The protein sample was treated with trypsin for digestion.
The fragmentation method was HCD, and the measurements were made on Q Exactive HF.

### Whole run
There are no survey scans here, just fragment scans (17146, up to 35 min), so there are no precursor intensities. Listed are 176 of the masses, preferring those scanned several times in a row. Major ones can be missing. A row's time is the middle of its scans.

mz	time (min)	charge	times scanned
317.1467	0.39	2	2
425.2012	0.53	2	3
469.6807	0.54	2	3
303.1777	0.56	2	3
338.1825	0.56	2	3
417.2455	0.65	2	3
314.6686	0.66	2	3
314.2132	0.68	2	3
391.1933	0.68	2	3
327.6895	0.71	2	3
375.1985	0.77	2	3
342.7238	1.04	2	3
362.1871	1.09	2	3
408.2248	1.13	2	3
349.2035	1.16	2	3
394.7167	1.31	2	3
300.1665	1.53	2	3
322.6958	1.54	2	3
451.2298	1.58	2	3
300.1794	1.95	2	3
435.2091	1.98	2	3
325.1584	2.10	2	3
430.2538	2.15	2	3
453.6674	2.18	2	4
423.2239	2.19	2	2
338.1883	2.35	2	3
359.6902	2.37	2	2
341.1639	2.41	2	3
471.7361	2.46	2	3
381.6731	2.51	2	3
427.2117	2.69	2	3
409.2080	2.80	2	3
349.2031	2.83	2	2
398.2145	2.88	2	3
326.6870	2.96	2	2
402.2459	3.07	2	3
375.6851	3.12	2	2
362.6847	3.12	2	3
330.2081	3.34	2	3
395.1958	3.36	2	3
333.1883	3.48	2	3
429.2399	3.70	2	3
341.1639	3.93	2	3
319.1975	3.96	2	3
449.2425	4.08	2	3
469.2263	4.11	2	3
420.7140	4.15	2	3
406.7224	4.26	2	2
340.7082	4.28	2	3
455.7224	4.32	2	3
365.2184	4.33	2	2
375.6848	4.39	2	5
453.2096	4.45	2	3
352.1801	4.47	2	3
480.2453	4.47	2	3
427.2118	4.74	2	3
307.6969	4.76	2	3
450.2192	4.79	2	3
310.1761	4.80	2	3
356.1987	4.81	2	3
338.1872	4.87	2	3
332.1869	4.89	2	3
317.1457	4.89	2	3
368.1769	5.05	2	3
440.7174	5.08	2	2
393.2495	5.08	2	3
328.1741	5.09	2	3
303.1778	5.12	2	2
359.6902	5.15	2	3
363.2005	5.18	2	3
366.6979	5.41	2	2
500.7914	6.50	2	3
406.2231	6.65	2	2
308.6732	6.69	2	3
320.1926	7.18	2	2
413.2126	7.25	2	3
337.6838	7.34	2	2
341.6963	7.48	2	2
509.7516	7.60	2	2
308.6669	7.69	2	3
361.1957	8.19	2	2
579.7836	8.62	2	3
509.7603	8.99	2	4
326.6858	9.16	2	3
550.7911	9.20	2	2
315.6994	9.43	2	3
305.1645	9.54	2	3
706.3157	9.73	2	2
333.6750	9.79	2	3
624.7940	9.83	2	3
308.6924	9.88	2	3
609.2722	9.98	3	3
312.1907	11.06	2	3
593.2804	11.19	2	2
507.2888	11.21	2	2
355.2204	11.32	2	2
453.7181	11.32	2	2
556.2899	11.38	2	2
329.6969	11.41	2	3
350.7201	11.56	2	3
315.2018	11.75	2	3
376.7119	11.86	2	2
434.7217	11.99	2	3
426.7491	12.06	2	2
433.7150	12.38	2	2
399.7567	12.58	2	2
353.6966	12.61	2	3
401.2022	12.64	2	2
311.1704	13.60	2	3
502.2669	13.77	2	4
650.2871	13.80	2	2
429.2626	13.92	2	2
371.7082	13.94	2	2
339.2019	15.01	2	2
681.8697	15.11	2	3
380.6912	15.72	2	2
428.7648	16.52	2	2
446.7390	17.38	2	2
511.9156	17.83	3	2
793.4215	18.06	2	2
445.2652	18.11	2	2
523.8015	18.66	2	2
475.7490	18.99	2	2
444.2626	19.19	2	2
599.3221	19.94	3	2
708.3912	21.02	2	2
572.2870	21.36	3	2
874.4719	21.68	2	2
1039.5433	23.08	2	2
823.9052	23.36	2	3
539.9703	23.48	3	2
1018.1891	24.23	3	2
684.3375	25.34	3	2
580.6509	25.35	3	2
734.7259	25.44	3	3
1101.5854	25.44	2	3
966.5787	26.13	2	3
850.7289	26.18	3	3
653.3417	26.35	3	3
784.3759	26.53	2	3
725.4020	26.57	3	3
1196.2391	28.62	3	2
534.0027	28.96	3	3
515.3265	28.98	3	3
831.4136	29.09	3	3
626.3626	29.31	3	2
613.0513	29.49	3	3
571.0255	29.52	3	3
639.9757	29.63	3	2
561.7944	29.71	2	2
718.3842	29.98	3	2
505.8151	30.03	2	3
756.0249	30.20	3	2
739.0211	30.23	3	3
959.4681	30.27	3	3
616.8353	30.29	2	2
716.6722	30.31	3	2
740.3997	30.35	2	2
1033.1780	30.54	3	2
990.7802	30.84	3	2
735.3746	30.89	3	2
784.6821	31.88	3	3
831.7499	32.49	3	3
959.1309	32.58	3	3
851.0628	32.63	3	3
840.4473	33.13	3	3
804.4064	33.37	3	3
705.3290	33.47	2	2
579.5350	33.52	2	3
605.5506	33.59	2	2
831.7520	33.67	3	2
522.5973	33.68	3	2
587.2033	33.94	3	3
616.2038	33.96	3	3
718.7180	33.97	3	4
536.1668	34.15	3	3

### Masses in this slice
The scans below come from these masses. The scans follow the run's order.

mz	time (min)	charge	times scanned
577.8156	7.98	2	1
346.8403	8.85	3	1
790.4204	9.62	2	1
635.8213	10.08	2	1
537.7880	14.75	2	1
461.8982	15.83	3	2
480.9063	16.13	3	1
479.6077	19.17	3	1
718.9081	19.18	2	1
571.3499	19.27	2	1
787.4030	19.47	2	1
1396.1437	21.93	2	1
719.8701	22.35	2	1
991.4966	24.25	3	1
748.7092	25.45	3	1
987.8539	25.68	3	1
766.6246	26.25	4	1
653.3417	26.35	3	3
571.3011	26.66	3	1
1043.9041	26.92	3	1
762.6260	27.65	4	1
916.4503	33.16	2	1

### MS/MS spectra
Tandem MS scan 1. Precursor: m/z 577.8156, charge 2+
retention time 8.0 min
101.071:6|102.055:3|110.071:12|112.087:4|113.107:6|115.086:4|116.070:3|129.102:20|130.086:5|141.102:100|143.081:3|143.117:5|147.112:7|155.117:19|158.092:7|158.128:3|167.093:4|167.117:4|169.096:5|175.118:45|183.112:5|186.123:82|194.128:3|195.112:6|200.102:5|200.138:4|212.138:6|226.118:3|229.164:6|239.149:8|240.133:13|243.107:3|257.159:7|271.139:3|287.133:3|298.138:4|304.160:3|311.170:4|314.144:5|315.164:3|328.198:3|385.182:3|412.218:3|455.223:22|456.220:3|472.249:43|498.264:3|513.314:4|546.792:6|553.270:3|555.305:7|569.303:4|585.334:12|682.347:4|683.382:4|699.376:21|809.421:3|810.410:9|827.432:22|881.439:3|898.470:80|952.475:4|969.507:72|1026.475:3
ID: [Carbamidomethyl]-KAAQNIPAER (highly likely, 90%)
Labelled peaks: Q immonium at 101.071 | E immonium at 102.055 | R-NH3 immonium at 112.087 | internal-AA-CO at 115.086 | internal-PA-CO at 141.102 | internal-AA at 143.081 | y1-NH3 at 158.092 | a1 at 158.128 | internal-PA at 169.096 | y1 at 175.118 | b1 at 186.123 | internal-AQ at 200.102 | a2 at 229.164 | b2-H2O at 239.149 | b2-NH3 at 240.133 | internal-QN at 243.107 | b2 at 257.159 | internal-AAQ at 271.139 | y2-NH3 at 287.133 | internal-PAE at 298.138 | y2 at 304.160 | b3-NH3 at 311.170 | internal-AQN at 314.144 | b3 at 328.198 | internal-AAQN at 385.182 | y4-NH3 at 455.223 | y4 at 472.249 | b5-NH3 at 553.270 | parent-NH3^2+ at 569.303 | y5 at 585.334 | y6-NH3 at 682.347 | b6 at 683.382 | y6 at 699.376 | y7-H2O at 809.421 | y7-NH3 at 810.410 | y7 at 827.432 | y8-NH3 at 881.439 | y8 at 898.470 | y9-NH3 at 952.475 | y9 at 969.507

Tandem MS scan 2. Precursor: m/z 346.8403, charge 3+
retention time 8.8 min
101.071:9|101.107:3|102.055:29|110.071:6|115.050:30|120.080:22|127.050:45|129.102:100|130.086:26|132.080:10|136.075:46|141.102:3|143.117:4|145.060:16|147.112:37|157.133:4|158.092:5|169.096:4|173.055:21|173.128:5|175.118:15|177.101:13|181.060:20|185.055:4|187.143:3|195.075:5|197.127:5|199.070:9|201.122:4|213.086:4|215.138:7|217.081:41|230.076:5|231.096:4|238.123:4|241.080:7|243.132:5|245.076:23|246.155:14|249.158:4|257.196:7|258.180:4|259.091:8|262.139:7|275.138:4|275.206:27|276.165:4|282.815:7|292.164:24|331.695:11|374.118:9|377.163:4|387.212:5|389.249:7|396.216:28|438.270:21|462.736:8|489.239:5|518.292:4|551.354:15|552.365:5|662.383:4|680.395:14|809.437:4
ID: GGDEELYKK (almost certain, 99%)
Labelled peaks: K immonium at 101.107 | E immonium at 102.055 | b2 at 115.050 | y1-H2O at 129.102 | y1-NH3 at 130.086 | Y immonium at 136.075 | y1 at 147.112 | b3 at 230.076 | y2-H2O at 257.196 | y2-NH3 at 258.180 | y2 at 275.206 | y5-H2O^2+ at 331.695 | internal-DEE at 374.118 | y6-H2O^2+ at 396.216 | y3 at 438.270 | y7^2+ at 462.736 | y4 at 551.354 | y5-H2O at 662.383 | y5 at 680.395 | y6 at 809.437

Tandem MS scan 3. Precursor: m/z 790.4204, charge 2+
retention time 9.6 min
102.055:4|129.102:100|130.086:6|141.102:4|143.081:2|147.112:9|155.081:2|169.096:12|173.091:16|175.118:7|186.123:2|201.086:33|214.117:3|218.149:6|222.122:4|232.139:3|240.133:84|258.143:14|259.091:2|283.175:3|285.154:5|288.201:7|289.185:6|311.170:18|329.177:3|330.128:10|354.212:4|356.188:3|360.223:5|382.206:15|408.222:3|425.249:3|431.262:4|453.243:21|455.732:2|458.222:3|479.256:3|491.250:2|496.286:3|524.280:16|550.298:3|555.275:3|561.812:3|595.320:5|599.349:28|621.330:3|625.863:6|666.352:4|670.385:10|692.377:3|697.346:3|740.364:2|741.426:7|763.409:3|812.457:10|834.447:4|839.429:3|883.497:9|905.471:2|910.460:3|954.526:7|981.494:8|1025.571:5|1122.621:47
ID: AEEKPAAAAAAPAAAAAK (almost certain, 99%)
Labelled peaks: E immonium at 102.055 | y1-H2O at 129.102 | y1-NH3 at 130.086 | internal-PA-CO at 141.102 | internal-AA at 143.081 | y1 at 147.112 | internal-PA at 169.096 | a2 at 173.091 | b2 at 201.086 | internal-AAA at 214.117 | y2 at 218.149 | internal-PAA at 240.133 | internal-EK at 258.143 | internal-EE at 259.091 | internal-AAAA at 285.154 | y3 at 289.185 | internal-PAAA at 311.170 | b3 at 330.128 | y4 at 360.223 | internal-PAAAA at 382.206 | y5 at 431.262 | internal-PAAAAA at 453.243 | b10^2+ at 455.732 | b4 at 458.222 | b11^2+ at 491.250 | b5 at 555.275 | y14^2+ at 561.812 | y7 at 599.349 | y15^2+ at 625.863 | y8 at 670.385 | b7 at 697.346 | y9 at 741.426 | y10 at 812.457 | b9 at 839.429 | y11 at 883.497 | b10 at 910.460 | y12 at 954.526 | b11 at 981.494 | y13 at 1025.571 | y14 at 1122.621

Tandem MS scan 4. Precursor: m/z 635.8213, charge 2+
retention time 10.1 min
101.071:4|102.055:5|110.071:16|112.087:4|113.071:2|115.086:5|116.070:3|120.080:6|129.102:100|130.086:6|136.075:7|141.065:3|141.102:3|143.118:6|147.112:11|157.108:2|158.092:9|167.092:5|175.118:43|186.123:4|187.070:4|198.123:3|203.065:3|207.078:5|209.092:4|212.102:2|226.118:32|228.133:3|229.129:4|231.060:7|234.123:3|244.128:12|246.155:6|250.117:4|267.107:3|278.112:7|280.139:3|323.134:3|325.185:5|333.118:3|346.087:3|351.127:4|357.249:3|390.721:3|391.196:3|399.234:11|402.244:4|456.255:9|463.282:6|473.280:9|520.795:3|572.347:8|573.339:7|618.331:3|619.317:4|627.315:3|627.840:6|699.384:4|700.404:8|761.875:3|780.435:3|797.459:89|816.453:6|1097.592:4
ID: DDDKPQVAGVAR (almost certain, 99%)
Labelled peaks: Q immonium at 101.071 | R-NH3 immonium at 112.087 | y1-H2O at 157.108 | y1-NH3 at 158.092 | y1 at 175.118 | internal-PQ-CO at 198.123 | a2 at 203.065 | internal-PQ at 226.118 | internal-QV at 228.133 | y2-NH3 at 229.129 | b2 at 231.060 | internal-DK at 244.128 | y2 at 246.155 | internal-PQV at 325.185 | b3 at 346.087 | y8-NH3^2+ at 390.721 | y8^2+ at 399.234 | y4 at 402.244 | y5-NH3 at 456.255 | y9^2+ at 463.282 | y5 at 473.280 | y10^2+ at 520.795 | y6 at 572.347 | y7 at 700.404 | y8-NH3 at 780.435 | y8 at 797.459

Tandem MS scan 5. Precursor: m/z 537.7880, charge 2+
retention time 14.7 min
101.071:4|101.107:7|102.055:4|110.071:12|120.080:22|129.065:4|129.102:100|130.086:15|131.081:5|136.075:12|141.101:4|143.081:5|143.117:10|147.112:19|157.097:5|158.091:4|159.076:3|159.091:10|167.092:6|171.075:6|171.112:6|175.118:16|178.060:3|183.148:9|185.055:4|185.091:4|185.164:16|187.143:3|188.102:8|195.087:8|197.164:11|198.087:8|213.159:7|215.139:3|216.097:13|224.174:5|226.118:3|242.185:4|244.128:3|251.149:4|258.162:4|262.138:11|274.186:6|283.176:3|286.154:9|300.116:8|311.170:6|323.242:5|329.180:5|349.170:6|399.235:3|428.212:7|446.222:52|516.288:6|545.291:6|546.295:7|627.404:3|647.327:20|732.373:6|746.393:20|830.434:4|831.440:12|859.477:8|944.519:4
ID: NTLVMINNR (almost certain, 99%)
Labelled peaks: y1-NH3 at 158.091 | y1 at 175.118 | a2 at 188.102 | b2-H2O at 198.087 | b2 at 216.097 | b3-H2O at 311.170 | b3 at 329.180 | y4 at 516.288 | y5 at 647.327 | y6 at 746.393 | y7 at 859.477
Likely also present: KLVWVPSDK, 2+, precursor 536.31. Ions: y1 at 147.112 | b2 at 242.185 | y2 at 262.138 | y3 at 349.170 | y4 at 446.222 | y5 at 545.291 | y7 at 830.434

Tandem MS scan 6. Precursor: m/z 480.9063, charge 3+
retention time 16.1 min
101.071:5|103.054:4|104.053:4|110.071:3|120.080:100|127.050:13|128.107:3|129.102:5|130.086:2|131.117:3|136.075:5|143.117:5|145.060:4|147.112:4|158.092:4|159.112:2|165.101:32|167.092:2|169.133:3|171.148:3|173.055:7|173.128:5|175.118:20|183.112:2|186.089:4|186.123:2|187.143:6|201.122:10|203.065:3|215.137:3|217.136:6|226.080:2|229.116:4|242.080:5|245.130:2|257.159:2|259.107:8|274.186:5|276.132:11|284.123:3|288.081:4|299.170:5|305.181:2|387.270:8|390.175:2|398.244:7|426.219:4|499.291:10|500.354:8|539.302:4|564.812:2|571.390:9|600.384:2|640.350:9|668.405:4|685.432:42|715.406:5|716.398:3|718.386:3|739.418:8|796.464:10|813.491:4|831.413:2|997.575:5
ID: GDDLDSVVTLGH[Carbamidomethyl]R (about even, 40%)
Labelled peaks: H immonium at 110.071 | a2 at 145.060 | y1-NH3 at 158.092 | b2 at 173.055 | y1 at 175.118 | b3 at 288.081 | y3 at 426.219 | y4 at 539.302 | y5 at 640.350 | y6 at 739.418

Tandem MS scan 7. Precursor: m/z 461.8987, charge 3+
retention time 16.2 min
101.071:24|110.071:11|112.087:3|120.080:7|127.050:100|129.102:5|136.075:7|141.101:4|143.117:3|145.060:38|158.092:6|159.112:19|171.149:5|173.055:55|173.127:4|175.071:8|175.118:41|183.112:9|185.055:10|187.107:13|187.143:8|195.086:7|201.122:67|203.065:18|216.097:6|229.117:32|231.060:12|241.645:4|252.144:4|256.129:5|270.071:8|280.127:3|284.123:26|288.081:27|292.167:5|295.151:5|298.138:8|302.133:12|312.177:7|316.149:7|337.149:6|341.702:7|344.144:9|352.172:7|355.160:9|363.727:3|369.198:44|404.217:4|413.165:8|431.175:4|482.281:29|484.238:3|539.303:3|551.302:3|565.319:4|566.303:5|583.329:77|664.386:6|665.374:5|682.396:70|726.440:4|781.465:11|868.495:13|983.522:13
ID: GDDLDSVVTLGHR (almost certain, 99%)
Labelled peaks: H immonium at 110.071 | R-NH3 immonium at 112.087 | a2 at 145.060 | y1-NH3 at 158.092 | internal-SV-CO at 159.112 | b2 at 173.055 | internal-VT-CO at 173.127 | internal-DS-CO at 175.071 | y1 at 175.118 | internal-VT-H2O at 183.112 | internal-DS-H2O at 185.055 | internal-SV at 187.107 | internal-GH at 195.086 | internal-VT at 201.122 | internal-DS at 203.065 | internal-DL at 229.117 | internal-DD at 231.060 | y4^2+ at 241.645 | b3-H2O at 270.071 | internal-DSV-H2O at 284.123 | b3 at 288.081 | y5^2+ at 292.167 | y2-NH3 at 295.151 | internal-LDS-H2O at 298.138 | internal-DSV at 302.133 | y2 at 312.177 | internal-LDS at 316.149 | y6^2+ at 341.702 | internal-DDL at 344.144 | y3-NH3 at 352.172 | y3 at 369.198 | internal-DLDS at 431.175 | y4 at 482.281 | y5-H2O at 565.319 | y5-NH3 at 566.303 | y5 at 583.329 | y6-H2O at 664.386 | y6-NH3 at 665.374 | y6 at 682.396 | y7 at 781.465 | y8 at 868.495 | y9 at 983.522

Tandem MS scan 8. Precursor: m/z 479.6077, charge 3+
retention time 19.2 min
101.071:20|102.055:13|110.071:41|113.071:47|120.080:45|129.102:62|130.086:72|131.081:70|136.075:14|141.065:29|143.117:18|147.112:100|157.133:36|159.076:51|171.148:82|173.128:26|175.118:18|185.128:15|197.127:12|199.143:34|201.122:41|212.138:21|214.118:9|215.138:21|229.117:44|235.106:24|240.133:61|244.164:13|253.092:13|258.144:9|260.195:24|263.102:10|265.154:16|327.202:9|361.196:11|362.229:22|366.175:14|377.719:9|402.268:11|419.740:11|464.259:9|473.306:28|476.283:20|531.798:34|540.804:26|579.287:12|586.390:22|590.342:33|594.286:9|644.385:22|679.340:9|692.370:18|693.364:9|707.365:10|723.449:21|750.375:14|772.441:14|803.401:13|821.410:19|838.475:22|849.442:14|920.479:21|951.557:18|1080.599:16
ID: GTVVELDHLAAAIK (almost certain, 99%)
Labelled peaks: E immonium at 102.055 | H immonium at 110.071 | y1-H2O at 129.102 | y1-NH3 at 130.086 | a2 at 131.081 | b2-H2O at 141.065 | y1 at 147.112 | internal-LA-CO at 157.133 | b2 at 159.076 | internal-VV-CO at 171.148 | internal-TV-CO at 173.128 | internal-LA at 185.128 | internal-VV at 199.143 | internal-TV at 201.122 | internal-AAA at 214.118 | internal-VE at 229.117 | b3-H2O at 240.133 | internal-DH at 253.092 | b3 at 258.144 | y2 at 260.195 | internal-LAAA at 327.202 | y7^2+ at 362.229 | internal-LDH at 366.175 | y4 at 402.268 | y8^2+ at 419.740 | y5 at 473.306 | y9^2+ at 476.283 | y10-H2O^2+ at 531.798 | y10^2+ at 540.804 | y6 at 586.390 | y11^2+ at 590.342 | y7 at 723.449 | y8 at 838.475 | y9 at 951.557 | y10 at 1080.599

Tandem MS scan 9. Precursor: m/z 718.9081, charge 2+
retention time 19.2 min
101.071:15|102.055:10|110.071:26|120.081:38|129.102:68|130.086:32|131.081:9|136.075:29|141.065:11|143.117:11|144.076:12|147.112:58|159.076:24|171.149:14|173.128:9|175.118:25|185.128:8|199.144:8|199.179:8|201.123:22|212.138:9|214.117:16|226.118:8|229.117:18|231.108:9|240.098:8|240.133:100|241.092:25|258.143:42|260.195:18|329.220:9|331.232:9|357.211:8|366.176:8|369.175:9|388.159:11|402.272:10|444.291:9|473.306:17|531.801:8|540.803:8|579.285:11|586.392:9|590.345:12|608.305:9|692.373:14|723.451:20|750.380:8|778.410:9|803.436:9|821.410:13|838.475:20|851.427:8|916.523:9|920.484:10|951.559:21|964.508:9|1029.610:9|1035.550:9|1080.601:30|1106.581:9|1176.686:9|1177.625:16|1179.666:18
The same neutral mass as scan 8, in a different charge state and at about the same time. Recurring here: scan 8's y5, y6, y7, y8, y9, y10, y10^2+ and y11^2+.
ID: GTVVELDHLAAAIK (almost certain, 99%)
Labelled peaks: E immonium at 102.055 | H immonium at 110.071 | y1-H2O at 129.102 | y1-NH3 at 130.086 | a2 at 131.081 | b2-H2O at 141.065 | y1 at 147.112 | b2 at 159.076 | internal-VV-CO at 171.149 | internal-TV-CO at 173.128 | internal-LA at 185.128 | internal-VV at 199.144 | internal-TV at 201.123 | internal-AAA at 214.117 | internal-VE at 229.117 | b3-H2O at 240.133 | b3 at 258.143 | y2 at 260.195 | a4 at 329.220 | y3 at 331.232 | b4 at 357.211 | internal-LDH at 366.176 | y4 at 402.272 | y5 at 473.306 | y10-H2O^2+ at 531.801 | y10^2+ at 540.803 | y6 at 586.392 | y11^2+ at 590.345 | y7 at 723.451 | y8 at 838.475 | b8 at 851.427 | y9 at 951.559 | b9 at 964.508 | b10 at 1035.550 | y10 at 1080.601 | b11 at 1106.581 | b12 at 1177.625 | y11 at 1179.666

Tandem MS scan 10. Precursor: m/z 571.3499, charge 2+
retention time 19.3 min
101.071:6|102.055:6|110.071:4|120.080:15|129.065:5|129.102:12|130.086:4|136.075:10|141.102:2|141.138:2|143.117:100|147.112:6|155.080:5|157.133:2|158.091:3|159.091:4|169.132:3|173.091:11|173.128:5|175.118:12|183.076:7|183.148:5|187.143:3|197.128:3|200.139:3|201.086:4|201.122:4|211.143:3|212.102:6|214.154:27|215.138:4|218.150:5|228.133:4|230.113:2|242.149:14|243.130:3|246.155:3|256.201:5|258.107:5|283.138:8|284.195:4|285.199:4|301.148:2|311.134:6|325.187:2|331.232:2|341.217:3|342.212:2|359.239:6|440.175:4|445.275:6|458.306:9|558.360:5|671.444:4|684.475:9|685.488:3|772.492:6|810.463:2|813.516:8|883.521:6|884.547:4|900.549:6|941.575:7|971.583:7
ID: [Carbamidomethyl]-IAQTLLNLAK (highly likely, 85%)
Labelled peaks: Q immonium at 101.071 | y1-H2O at 129.102 | y1-NH3 at 130.086 | a1 at 143.117 | y1 at 147.112 | internal-TL-CO at 187.143 | internal-TL-H2O at 197.128 | y2-H2O at 200.139 | y2-NH3 at 201.122 | internal-QT-H2O at 212.102 | a2 at 214.154 | internal-TL at 215.138 | y2 at 218.150 | internal-LN at 228.133 | internal-QT at 230.113 | b2 at 242.149 | internal-AQT-H2O at 283.138 | internal-AQT at 301.148 | y3 at 331.232 | internal-LLN at 341.217 | a3 at 342.212 | y4 at 445.275 | y5 at 558.360 | y6 at 671.444 | y7 at 772.492 | y8-NH3 at 883.521 | y8 at 900.549 | y9 at 971.583

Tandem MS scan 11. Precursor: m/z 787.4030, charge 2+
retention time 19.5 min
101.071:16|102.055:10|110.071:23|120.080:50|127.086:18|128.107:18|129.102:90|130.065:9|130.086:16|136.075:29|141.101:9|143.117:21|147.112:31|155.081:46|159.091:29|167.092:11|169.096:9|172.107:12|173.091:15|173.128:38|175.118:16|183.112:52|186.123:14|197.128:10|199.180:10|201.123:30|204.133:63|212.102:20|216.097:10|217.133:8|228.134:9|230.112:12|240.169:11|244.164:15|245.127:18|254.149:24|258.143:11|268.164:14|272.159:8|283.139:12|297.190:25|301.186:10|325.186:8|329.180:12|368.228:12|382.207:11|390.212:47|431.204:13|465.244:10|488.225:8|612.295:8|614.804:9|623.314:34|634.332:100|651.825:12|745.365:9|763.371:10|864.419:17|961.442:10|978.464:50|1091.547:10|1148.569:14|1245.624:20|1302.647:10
ID: VTAGPGINTEPFWGK (almost certain, 99%)
Labelled peaks: E immonium at 102.055 | F immonium at 120.080 | internal-GP-CO at 127.086 | y1-H2O at 129.102 | y1-NH3 at 130.086 | y1 at 147.112 | internal-GP at 155.081 | W immonium at 159.091 | internal-TA at 173.091 | a2 at 173.128 | b2-H2O at 183.112 | y2-H2O at 186.123 | b2 at 201.123 | y2 at 204.133 | internal-GPG at 212.102 | internal-NT at 216.097 | internal-PF-CO at 217.133 | internal-IN at 228.134 | internal-TAG at 230.112 | a3 at 244.164 | internal-PF at 245.127 | b3-H2O at 254.149 | internal-PGI at 268.164 | b3 at 272.159 | internal-AGPG at 283.139 | a4 at 301.186 | internal-GPGI at 325.186 | b4 at 329.180 | internal-PGIN at 382.207 | y3 at 390.212 | internal-PFW at 431.204 | b6-H2O at 465.244 | internal-PFWG at 488.225 | internal-PGINTE at 612.295 | y11-NH3^2+ at 614.804 | y11^2+ at 623.314 | y5 at 634.332 | y12^2+ at 651.825 | y6-H2O at 745.365 | y6 at 763.371 | y7 at 864.419 | y8-NH3 at 961.442 | y8 at 978.464 | y9 at 1091.547 | y10 at 1148.569 | y11 at 1245.624 | y12 at 1302.647

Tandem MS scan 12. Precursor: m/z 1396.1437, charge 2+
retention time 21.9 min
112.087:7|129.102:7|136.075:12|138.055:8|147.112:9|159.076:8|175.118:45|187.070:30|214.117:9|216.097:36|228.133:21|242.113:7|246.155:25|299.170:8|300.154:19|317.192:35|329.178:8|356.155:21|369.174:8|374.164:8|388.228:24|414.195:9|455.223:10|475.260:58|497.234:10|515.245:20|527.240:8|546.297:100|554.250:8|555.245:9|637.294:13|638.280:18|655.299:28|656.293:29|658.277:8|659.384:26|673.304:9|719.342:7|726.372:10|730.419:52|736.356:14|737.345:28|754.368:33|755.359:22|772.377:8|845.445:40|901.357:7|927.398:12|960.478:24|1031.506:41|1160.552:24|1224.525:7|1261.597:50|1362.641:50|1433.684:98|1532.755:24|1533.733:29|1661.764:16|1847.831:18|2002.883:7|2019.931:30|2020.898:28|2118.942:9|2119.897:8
ID: DALNTGTVGDGEEVATTEADDAIASAAAR (almost certain, 99%)
Labelled peaks: R-NH3 immonium at 112.087 | a2 at 159.076 | y1 at 175.118 | b2 at 187.070 | internal-AAA at 214.117 | internal-NT at 216.097 | internal-LN at 228.133 | y2 at 246.155 | internal-ALN at 299.170 | b3 at 300.154 | y3 at 317.192 | internal-LNT at 329.178 | internal-NTGT at 374.164 | y4 at 388.228 | b4 at 414.195 | y5 at 475.260 | b5-H2O at 497.234 | b5 at 515.245 | y6 at 546.297 | b6-H2O at 554.250 | b6-NH3 at 555.245 | b7-H2O at 655.299 | b7-NH3 at 656.293 | y7 at 659.384 | b7 at 673.304 | y8 at 730.419 | b8-H2O at 754.368 | b8-NH3 at 755.359 | b8 at 772.377 | y9 at 845.445 | b10-NH3 at 927.398 | y10 at 960.478 | y11 at 1031.506 | y12 at 1160.552 | y13 at 1261.597 | y14 at 1362.641 | y15 at 1433.684 | y16 at 1532.755 | y17 at 1661.764 | y19 at 1847.831 | y21-NH3 at 2002.883 | y21 at 2019.931 | y22 at 2118.942

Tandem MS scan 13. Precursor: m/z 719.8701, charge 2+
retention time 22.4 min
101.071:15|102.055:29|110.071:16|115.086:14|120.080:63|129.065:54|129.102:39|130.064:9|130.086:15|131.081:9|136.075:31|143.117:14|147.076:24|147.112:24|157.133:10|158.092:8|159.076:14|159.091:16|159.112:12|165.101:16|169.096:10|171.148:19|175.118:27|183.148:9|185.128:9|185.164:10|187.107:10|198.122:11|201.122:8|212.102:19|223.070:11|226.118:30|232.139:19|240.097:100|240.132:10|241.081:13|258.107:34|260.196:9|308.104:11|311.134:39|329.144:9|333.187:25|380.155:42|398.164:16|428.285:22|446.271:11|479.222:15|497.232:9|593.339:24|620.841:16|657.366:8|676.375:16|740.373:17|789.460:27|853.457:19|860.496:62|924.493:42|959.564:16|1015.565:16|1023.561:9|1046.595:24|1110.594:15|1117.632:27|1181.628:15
ID: EQASVALM[Oxidation]FLTGR (almost certain, 99%)
Labelled peaks: Q immonium at 101.071 | a1 at 102.055 | F immonium at 120.080 | internal-AS-CO at 131.081 | internal-AL-CO at 157.133 | y1-NH3 at 158.092 | internal-AS at 159.076 | internal-SV-CO at 159.112 | internal-SV-H2O at 169.096 | y1 at 175.118 | internal-AL at 185.128 | internal-SV at 187.107 | y2 at 232.139 | b2-H2O at 240.097 | b2-NH3 at 241.081 | b2 at 258.107 | b3-H2O at 311.134 | b3 at 329.144 | y3 at 333.187 | b4-H2O at 398.164 | y4 at 446.271 | b5-H2O at 497.232 | y5 at 593.339 | y6-CH4SO at 676.375 | y6 at 740.373 | y7-CH4SO at 789.460 | y7 at 853.457 | y8-CH4SO at 860.496 | y8 at 924.493 | y9-CH4SO at 959.564 | y9 at 1023.561 | y10-CH4SO at 1046.595 | y10 at 1110.594 | y11-CH4SO at 1117.632 | y11 at 1181.628

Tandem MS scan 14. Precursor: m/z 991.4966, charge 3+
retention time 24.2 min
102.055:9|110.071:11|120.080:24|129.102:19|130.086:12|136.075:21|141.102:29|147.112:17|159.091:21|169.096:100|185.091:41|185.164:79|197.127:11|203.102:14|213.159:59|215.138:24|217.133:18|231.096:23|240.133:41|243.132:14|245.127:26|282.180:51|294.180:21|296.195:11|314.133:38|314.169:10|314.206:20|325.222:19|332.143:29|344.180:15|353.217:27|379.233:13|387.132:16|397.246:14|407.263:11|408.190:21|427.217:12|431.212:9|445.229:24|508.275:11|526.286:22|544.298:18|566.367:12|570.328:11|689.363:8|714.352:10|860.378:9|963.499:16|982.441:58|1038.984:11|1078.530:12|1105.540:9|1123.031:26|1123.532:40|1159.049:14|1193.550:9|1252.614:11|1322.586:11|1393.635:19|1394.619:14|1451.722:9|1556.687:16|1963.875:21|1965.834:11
ID: VITTEIAPALPFYYAEDDHQQYLFK (almost certain, 99%)
Labelled peaks: E immonium at 102.055 | H immonium at 110.071 | F immonium at 120.080 | y1-H2O at 129.102 | y1-NH3 at 130.086 | Y immonium at 136.075 | internal-AP-CO at 141.102 | y1 at 147.112 | internal-AP at 169.096 | internal-TT-H2O at 185.091 | a2 at 185.164 | internal-IT-H2O at 197.127 | internal-TT at 203.102 | b2 at 213.159 | internal-IT at 215.138 | internal-PF-CO at 217.133 | internal-TE at 231.096 | internal-APA at 240.133 | internal-EI at 243.132 | internal-PF at 245.127 | internal-IAP at 282.180 | y2 at 294.180 | b3-H2O at 296.195 | internal-TTE-H2O at 314.133 | internal-EIA at 314.169 | b3 at 314.206 | internal-TTE at 332.143 | internal-TEI at 344.180 | internal-IAPA at 353.217 | internal-PALP at 379.233 | b4-H2O at 397.246 | y3 at 407.263 | internal-PFY at 408.190 | internal-ITTE at 445.229 | b5-H2O at 526.286 | b5 at 544.298 | y4 at 570.328 | internal-PALPFY at 689.363 | y13^2+ at 860.378 | y7 at 963.499 | y15^2+ at 982.441 | y16^2+ at 1038.984 | y8 at 1078.530 | y18^2+ at 1123.031 | y18^2+ isotope at 1123.532 | y9 at 1193.550 | y10 at 1322.586 | y11 at 1393.635 | y12 at 1556.687 | y15 at 1963.875

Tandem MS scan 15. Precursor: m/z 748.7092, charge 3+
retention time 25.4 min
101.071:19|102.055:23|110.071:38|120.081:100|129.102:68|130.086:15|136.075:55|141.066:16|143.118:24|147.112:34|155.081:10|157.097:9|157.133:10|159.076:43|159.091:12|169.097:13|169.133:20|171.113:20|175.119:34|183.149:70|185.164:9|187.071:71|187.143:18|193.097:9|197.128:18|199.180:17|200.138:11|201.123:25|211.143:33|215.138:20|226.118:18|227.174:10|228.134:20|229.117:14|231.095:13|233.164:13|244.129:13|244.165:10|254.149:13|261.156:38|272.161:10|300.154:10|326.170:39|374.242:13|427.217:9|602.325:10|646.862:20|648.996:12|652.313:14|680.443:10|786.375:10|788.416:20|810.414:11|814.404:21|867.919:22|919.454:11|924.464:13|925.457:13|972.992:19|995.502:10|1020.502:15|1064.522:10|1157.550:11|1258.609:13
ID: GEIPLDTFITHTMGLEDINK (almost certain, 99%)
Labelled peaks: E immonium at 102.055 | H immonium at 110.071 | F immonium at 120.081 | y1-H2O at 129.102 | y1-NH3 at 130.086 | y1 at 147.112 | a2 at 159.076 | b2 at 187.071 | y2-NH3 at 244.129 | y2 at 261.156 | a3 at 272.161 | b3 at 300.154 | internal-PLD at 326.170 | y3 at 374.242 | internal-PLDT at 427.217 | y17^3+ at 648.996 | y7 at 788.416 | y14^2+ at 810.414 | y15^2+ at 867.919 | y8 at 919.454 | y16^2+ at 924.464 | y17^2+ at 972.992 | y9 at 1020.502 | y10 at 1157.550 | y11 at 1258.609

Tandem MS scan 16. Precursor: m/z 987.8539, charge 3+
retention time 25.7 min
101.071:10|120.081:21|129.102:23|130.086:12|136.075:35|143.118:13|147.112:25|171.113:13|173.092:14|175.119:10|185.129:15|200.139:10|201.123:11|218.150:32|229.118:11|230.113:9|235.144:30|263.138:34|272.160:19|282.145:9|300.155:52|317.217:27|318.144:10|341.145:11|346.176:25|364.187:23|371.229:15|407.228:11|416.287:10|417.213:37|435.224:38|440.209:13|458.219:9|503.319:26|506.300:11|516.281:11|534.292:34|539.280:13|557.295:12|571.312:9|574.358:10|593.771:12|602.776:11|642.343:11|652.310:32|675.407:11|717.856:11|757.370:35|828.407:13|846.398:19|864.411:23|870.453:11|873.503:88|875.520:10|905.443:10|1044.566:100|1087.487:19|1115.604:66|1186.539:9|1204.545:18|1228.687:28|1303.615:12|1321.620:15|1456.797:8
ID: VYTAVN[Deamidated]GSAPSSSVLADLLAGNPTTASVVAK (highly likely, 90%)
Labelled peaks: y1-H2O at 129.102 | y1-NH3 at 130.086 | Y immonium at 136.075 | internal-AV-CO at 143.118 | y1 at 147.112 | internal-AV at 171.113 | internal-TA at 173.092 | internal-LA at 185.129 | y2-H2O at 200.139 | y2-NH3 at 201.123 | y2 at 218.150 | internal-DL at 229.118 | a2 at 235.144 | b2 at 263.138 | internal-TAV at 272.160 | internal-LAD at 300.155 | y3 at 317.217 | b3-H2O at 346.176 | b3 at 364.187 | internal-SVLA at 371.229 | a4 at 407.228 | y4 at 416.287 | b4-H2O at 417.213 | b4 at 435.224 | y5 at 503.319 | a5 at 506.300 | b5-H2O at 516.281 | b5 at 534.292 | internal-PTTASV at 557.295 | internal-PSSSVL at 571.312 | y6 at 574.358 | y7 at 675.407 | b9-H2O at 846.398 | b9 at 864.411 | y9 at 873.503 | y11 at 1044.566 | y12 at 1115.604 | b13-H2O at 1204.545 | y13 at 1228.687 | b14-H2O at 1303.615 | b14 at 1321.620 | y15 at 1456.797

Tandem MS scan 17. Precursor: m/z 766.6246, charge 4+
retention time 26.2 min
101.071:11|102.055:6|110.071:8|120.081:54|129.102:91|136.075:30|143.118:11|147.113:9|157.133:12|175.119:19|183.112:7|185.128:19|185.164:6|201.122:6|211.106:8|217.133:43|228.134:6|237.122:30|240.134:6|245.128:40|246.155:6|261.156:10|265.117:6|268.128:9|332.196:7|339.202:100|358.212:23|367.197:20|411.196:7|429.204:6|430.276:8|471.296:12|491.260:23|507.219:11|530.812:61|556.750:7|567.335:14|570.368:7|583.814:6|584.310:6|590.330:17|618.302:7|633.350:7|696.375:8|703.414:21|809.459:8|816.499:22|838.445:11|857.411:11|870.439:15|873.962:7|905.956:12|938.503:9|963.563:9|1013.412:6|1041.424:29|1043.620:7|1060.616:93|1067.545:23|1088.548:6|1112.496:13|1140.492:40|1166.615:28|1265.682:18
ID: TYDADRDGFVIAGGGGM[Oxidation]VVVEELEHALAR (almost certain, 99%)
Labelled peaks: E immonium at 102.055 | H immonium at 110.071 | F immonium at 120.081 | Y immonium at 136.075 | y1 at 175.119 | a2 at 237.122 | y2 at 246.155 | b2 at 265.117 | y4 at 430.276 | y5 at 567.335 | y10^2+ at 583.814 | y10^2+ isotope at 584.310 | y11^2+ at 633.350 | y6 at 696.375 | y7 at 809.459 | y17-CH4SO^2+ at 838.445 | y17^2+ at 870.439 | y18-CH4SO^2+ at 873.962 | y18^2+ at 905.956 | y8 at 938.503 | b9 at 1041.424 | y9 at 1067.545 | a10 at 1112.496 | b10 at 1140.492 | y10 at 1166.615 | y11 at 1265.682

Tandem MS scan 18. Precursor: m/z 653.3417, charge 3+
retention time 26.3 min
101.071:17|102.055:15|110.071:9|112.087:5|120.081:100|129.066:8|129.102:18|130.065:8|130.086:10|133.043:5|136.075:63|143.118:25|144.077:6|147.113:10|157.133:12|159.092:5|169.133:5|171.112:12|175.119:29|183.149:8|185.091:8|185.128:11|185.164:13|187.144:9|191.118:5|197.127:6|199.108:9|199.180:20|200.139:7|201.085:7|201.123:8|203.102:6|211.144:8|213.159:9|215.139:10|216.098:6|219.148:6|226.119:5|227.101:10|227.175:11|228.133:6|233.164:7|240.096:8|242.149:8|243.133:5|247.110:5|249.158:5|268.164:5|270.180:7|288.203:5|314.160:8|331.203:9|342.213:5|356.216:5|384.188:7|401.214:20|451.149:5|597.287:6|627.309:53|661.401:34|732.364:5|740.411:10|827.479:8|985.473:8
ID: VFIM[Oxidation]DQAESFLPLYLR (about even, 55%); alternatively IIELAEALDSYIPEPER (less likely, 20%)
More than one sequence is compatible with the scan.
Labelled peaks, assuming the first: Q immonium at 101.071 | E immonium at 102.055 | R-NH3 immonium at 112.087 | F immonium at 120.081 | Y immonium at 136.075 | y1 at 175.119 | a2 at 219.148 | y2 at 288.203 | y5^2+ at 331.203 | b3-H2O at 342.213 | y5 at 661.401

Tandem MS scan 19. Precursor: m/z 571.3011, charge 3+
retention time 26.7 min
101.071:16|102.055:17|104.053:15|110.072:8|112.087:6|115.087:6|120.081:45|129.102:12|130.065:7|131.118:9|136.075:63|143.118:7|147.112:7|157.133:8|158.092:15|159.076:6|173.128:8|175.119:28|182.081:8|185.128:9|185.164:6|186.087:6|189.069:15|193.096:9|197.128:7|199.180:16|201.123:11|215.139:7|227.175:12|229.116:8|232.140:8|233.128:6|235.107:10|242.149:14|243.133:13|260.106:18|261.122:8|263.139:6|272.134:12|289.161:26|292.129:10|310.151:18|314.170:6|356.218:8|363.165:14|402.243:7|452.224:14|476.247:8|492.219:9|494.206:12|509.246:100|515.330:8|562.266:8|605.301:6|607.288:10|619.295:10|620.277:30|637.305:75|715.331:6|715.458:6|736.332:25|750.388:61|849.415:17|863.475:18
ID: MGAYAIELLLQGYGGR (highly likely, 90%)
Labelled peaks: Q immonium at 101.071 | E immonium at 102.055 | M immonium at 104.053 | R-NH3 immonium at 112.087 | Y immonium at 136.075 | internal-AI-CO at 157.133 | y1-NH3 at 158.092 | y1 at 175.119 | internal-AI at 185.128 | internal-QG at 186.087 | b2 at 189.069 | internal-LL-CO at 199.180 | internal-IE-CO at 215.139 | internal-LL at 227.175 | y2 at 232.140 | internal-AY at 235.107 | internal-LQ at 242.149 | internal-IE at 243.133 | b3 at 260.106 | y3-NH3 at 272.134 | y3 at 289.161 | internal-GAY at 292.129 | internal-AIE at 314.170 | internal-IEL at 356.218 | internal-GAYA at 363.165 | y4 at 452.224 | y5-NH3 at 492.219 | b5 at 494.206 | y5 at 509.246 | b6 at 607.288 | y6-NH3 at 620.277 | y6 at 637.305 | b7 at 736.332 | y7 at 750.388 | b8 at 849.415 | y8 at 863.475

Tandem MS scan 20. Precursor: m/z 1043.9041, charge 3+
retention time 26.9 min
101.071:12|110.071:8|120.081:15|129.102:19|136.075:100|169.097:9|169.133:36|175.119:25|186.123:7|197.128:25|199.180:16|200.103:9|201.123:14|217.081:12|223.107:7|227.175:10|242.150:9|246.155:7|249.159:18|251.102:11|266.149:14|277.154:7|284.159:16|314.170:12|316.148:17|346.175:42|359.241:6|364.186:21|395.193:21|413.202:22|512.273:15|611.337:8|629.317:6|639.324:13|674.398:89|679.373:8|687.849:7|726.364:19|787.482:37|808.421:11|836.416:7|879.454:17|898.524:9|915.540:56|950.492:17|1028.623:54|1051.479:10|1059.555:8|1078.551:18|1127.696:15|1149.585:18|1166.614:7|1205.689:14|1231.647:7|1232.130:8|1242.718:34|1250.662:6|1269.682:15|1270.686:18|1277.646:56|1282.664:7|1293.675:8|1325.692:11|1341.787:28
ID: IITDVHEAAQAQPVSEVVDVIQLPAFLAR (almost certain, 99%)
Labelled peaks: Q immonium at 101.071 | H immonium at 110.071 | F immonium at 120.081 | internal-PA at 169.097 | internal-PV-CO at 169.133 | y1 at 175.119 | internal-PV at 197.128 | a2 at 199.180 | internal-AQ at 200.103 | internal-TD at 217.081 | b2 at 227.175 | internal-IQ at 242.150 | y2 at 246.155 | internal-PVS-H2O at 266.149 | internal-PVS at 284.159 | internal-VVD at 314.170 | internal-TDV at 316.148 | y3 at 359.241 | internal-PVSE at 413.202 | internal-PVSEV at 512.273 | internal-PVSEVV at 611.337 | b12^2+ at 639.324 | y6 at 674.398 | b6 at 679.373 | b13^2+ at 687.849 | y7 at 787.482 | b7 at 808.421 | b16-H2O^2+ at 836.416 | b8 at 879.454 | y8 at 915.540 | b9 at 950.492 | y9 at 1028.623 | b10 at 1078.551 | y10 at 1127.696 | b11 at 1149.585 | y11 at 1242.718 | b12 at 1277.646 | y12 at 1341.787

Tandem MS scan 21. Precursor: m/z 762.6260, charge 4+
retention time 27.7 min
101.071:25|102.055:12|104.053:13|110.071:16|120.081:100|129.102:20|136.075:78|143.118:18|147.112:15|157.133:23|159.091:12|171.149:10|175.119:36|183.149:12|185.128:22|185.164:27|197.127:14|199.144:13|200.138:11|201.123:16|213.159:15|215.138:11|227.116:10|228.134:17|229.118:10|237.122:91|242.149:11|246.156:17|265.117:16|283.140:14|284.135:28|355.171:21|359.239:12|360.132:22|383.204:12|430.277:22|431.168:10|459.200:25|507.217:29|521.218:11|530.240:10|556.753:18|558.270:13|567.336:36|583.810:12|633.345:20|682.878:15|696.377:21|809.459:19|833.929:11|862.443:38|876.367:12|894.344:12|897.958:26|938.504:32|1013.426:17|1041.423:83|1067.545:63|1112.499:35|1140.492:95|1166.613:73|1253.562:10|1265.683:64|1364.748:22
Relative to scan 17, this peptide measures about 15.99 Da lighter. The peaks in common include scan 17's y6, y7, y8, y9, y10, y10^2+, y11 and y11^2+. Shifted by that mass, divided by the ion's charge: scan 17's y17^2+ to 862.443, y18^2+ to 897.958.
ID: TYDADRDGFVIAGGGGMVVVEELEHALAR (almost certain, 99%)
Labelled peaks: E immonium at 102.055 | M immonium at 104.053 | H immonium at 110.071 | F immonium at 120.081 | Y immonium at 136.075 | internal-IA-CO at 157.133 | internal-VV-CO at 171.149 | y1 at 175.119 | internal-IA at 185.128 | internal-VI-CO at 185.164 | internal-VV at 199.144 | internal-VE-CO at 201.123 | internal-VI at 213.159 | internal-VE at 229.118 | a2 at 237.122 | internal-IAG at 242.149 | y2 at 246.156 | b2 at 265.117 | y3 at 359.239 | y4 at 430.277 | b9^2+ at 521.218 | y5 at 567.336 | y10^2+ at 583.810 | y11^2+ at 633.345 | y12^2+ at 682.878 | y6 at 696.377 | y7 at 809.459 | y16^2+ at 833.929 | y17^2+ at 862.443 | y18^2+ at 897.958 | y8 at 938.504 | a9 at 1013.426 | b9 at 1041.423 | y9 at 1067.545 | a10 at 1112.499 | b10 at 1140.492 | y10 at 1166.613 | y11 at 1265.683 | y12 at 1364.748

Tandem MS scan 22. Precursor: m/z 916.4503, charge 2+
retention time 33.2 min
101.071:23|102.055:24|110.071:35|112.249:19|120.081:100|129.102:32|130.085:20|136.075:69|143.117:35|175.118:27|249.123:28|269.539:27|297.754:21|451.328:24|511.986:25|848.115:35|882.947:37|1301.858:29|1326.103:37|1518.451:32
ID: unknown

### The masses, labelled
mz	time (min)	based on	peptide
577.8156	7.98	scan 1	[Carbamidomethyl]-KAAQNIPAER
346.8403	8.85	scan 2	GGDEELYKK
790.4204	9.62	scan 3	AEEKPAAAAAAPAAAAAK
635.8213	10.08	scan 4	DDDKPQVAGVAR
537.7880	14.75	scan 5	NTLVMINNR
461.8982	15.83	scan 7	GDDLDSVVTLGHR
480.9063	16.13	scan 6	GDDLDSVVTLGH[Carbamidomethyl]R (only a guess)
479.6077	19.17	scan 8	GTVVELDHLAAAIK
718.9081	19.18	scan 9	GTVVELDHLAAAIK
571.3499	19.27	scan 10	[Carbamidomethyl]-IAQTLLNLAK
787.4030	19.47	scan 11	VTAGPGINTEPFWGK
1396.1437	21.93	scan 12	DALNTGTVGDGEEVATTEADDAIASAAAR
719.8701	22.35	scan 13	EQASVALM[Oxidation]FLTGR
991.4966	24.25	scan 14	VITTEIAPALPFYYAEDDHQQYLFK
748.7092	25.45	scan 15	GEIPLDTFITHTMGLEDINK
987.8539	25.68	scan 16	VYTAVN[Deamidated]GSAPSSSVLADLLAGNPTTASVVAK
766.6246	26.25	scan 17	TYDADRDGFVIAGGGGM[Oxidation]VVVEELEHALAR
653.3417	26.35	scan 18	VFIM[Oxidation]DQAESFLPLYLR (uncertain)
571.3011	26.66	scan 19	MGAYAIELLLQGYGGR
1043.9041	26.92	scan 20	IITDVHEAAQAQPVSEVVDVIQLPAFLAR
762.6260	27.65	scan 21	TYDADRDGFVIAGGGGMVVVEELEHALAR
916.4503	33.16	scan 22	unknown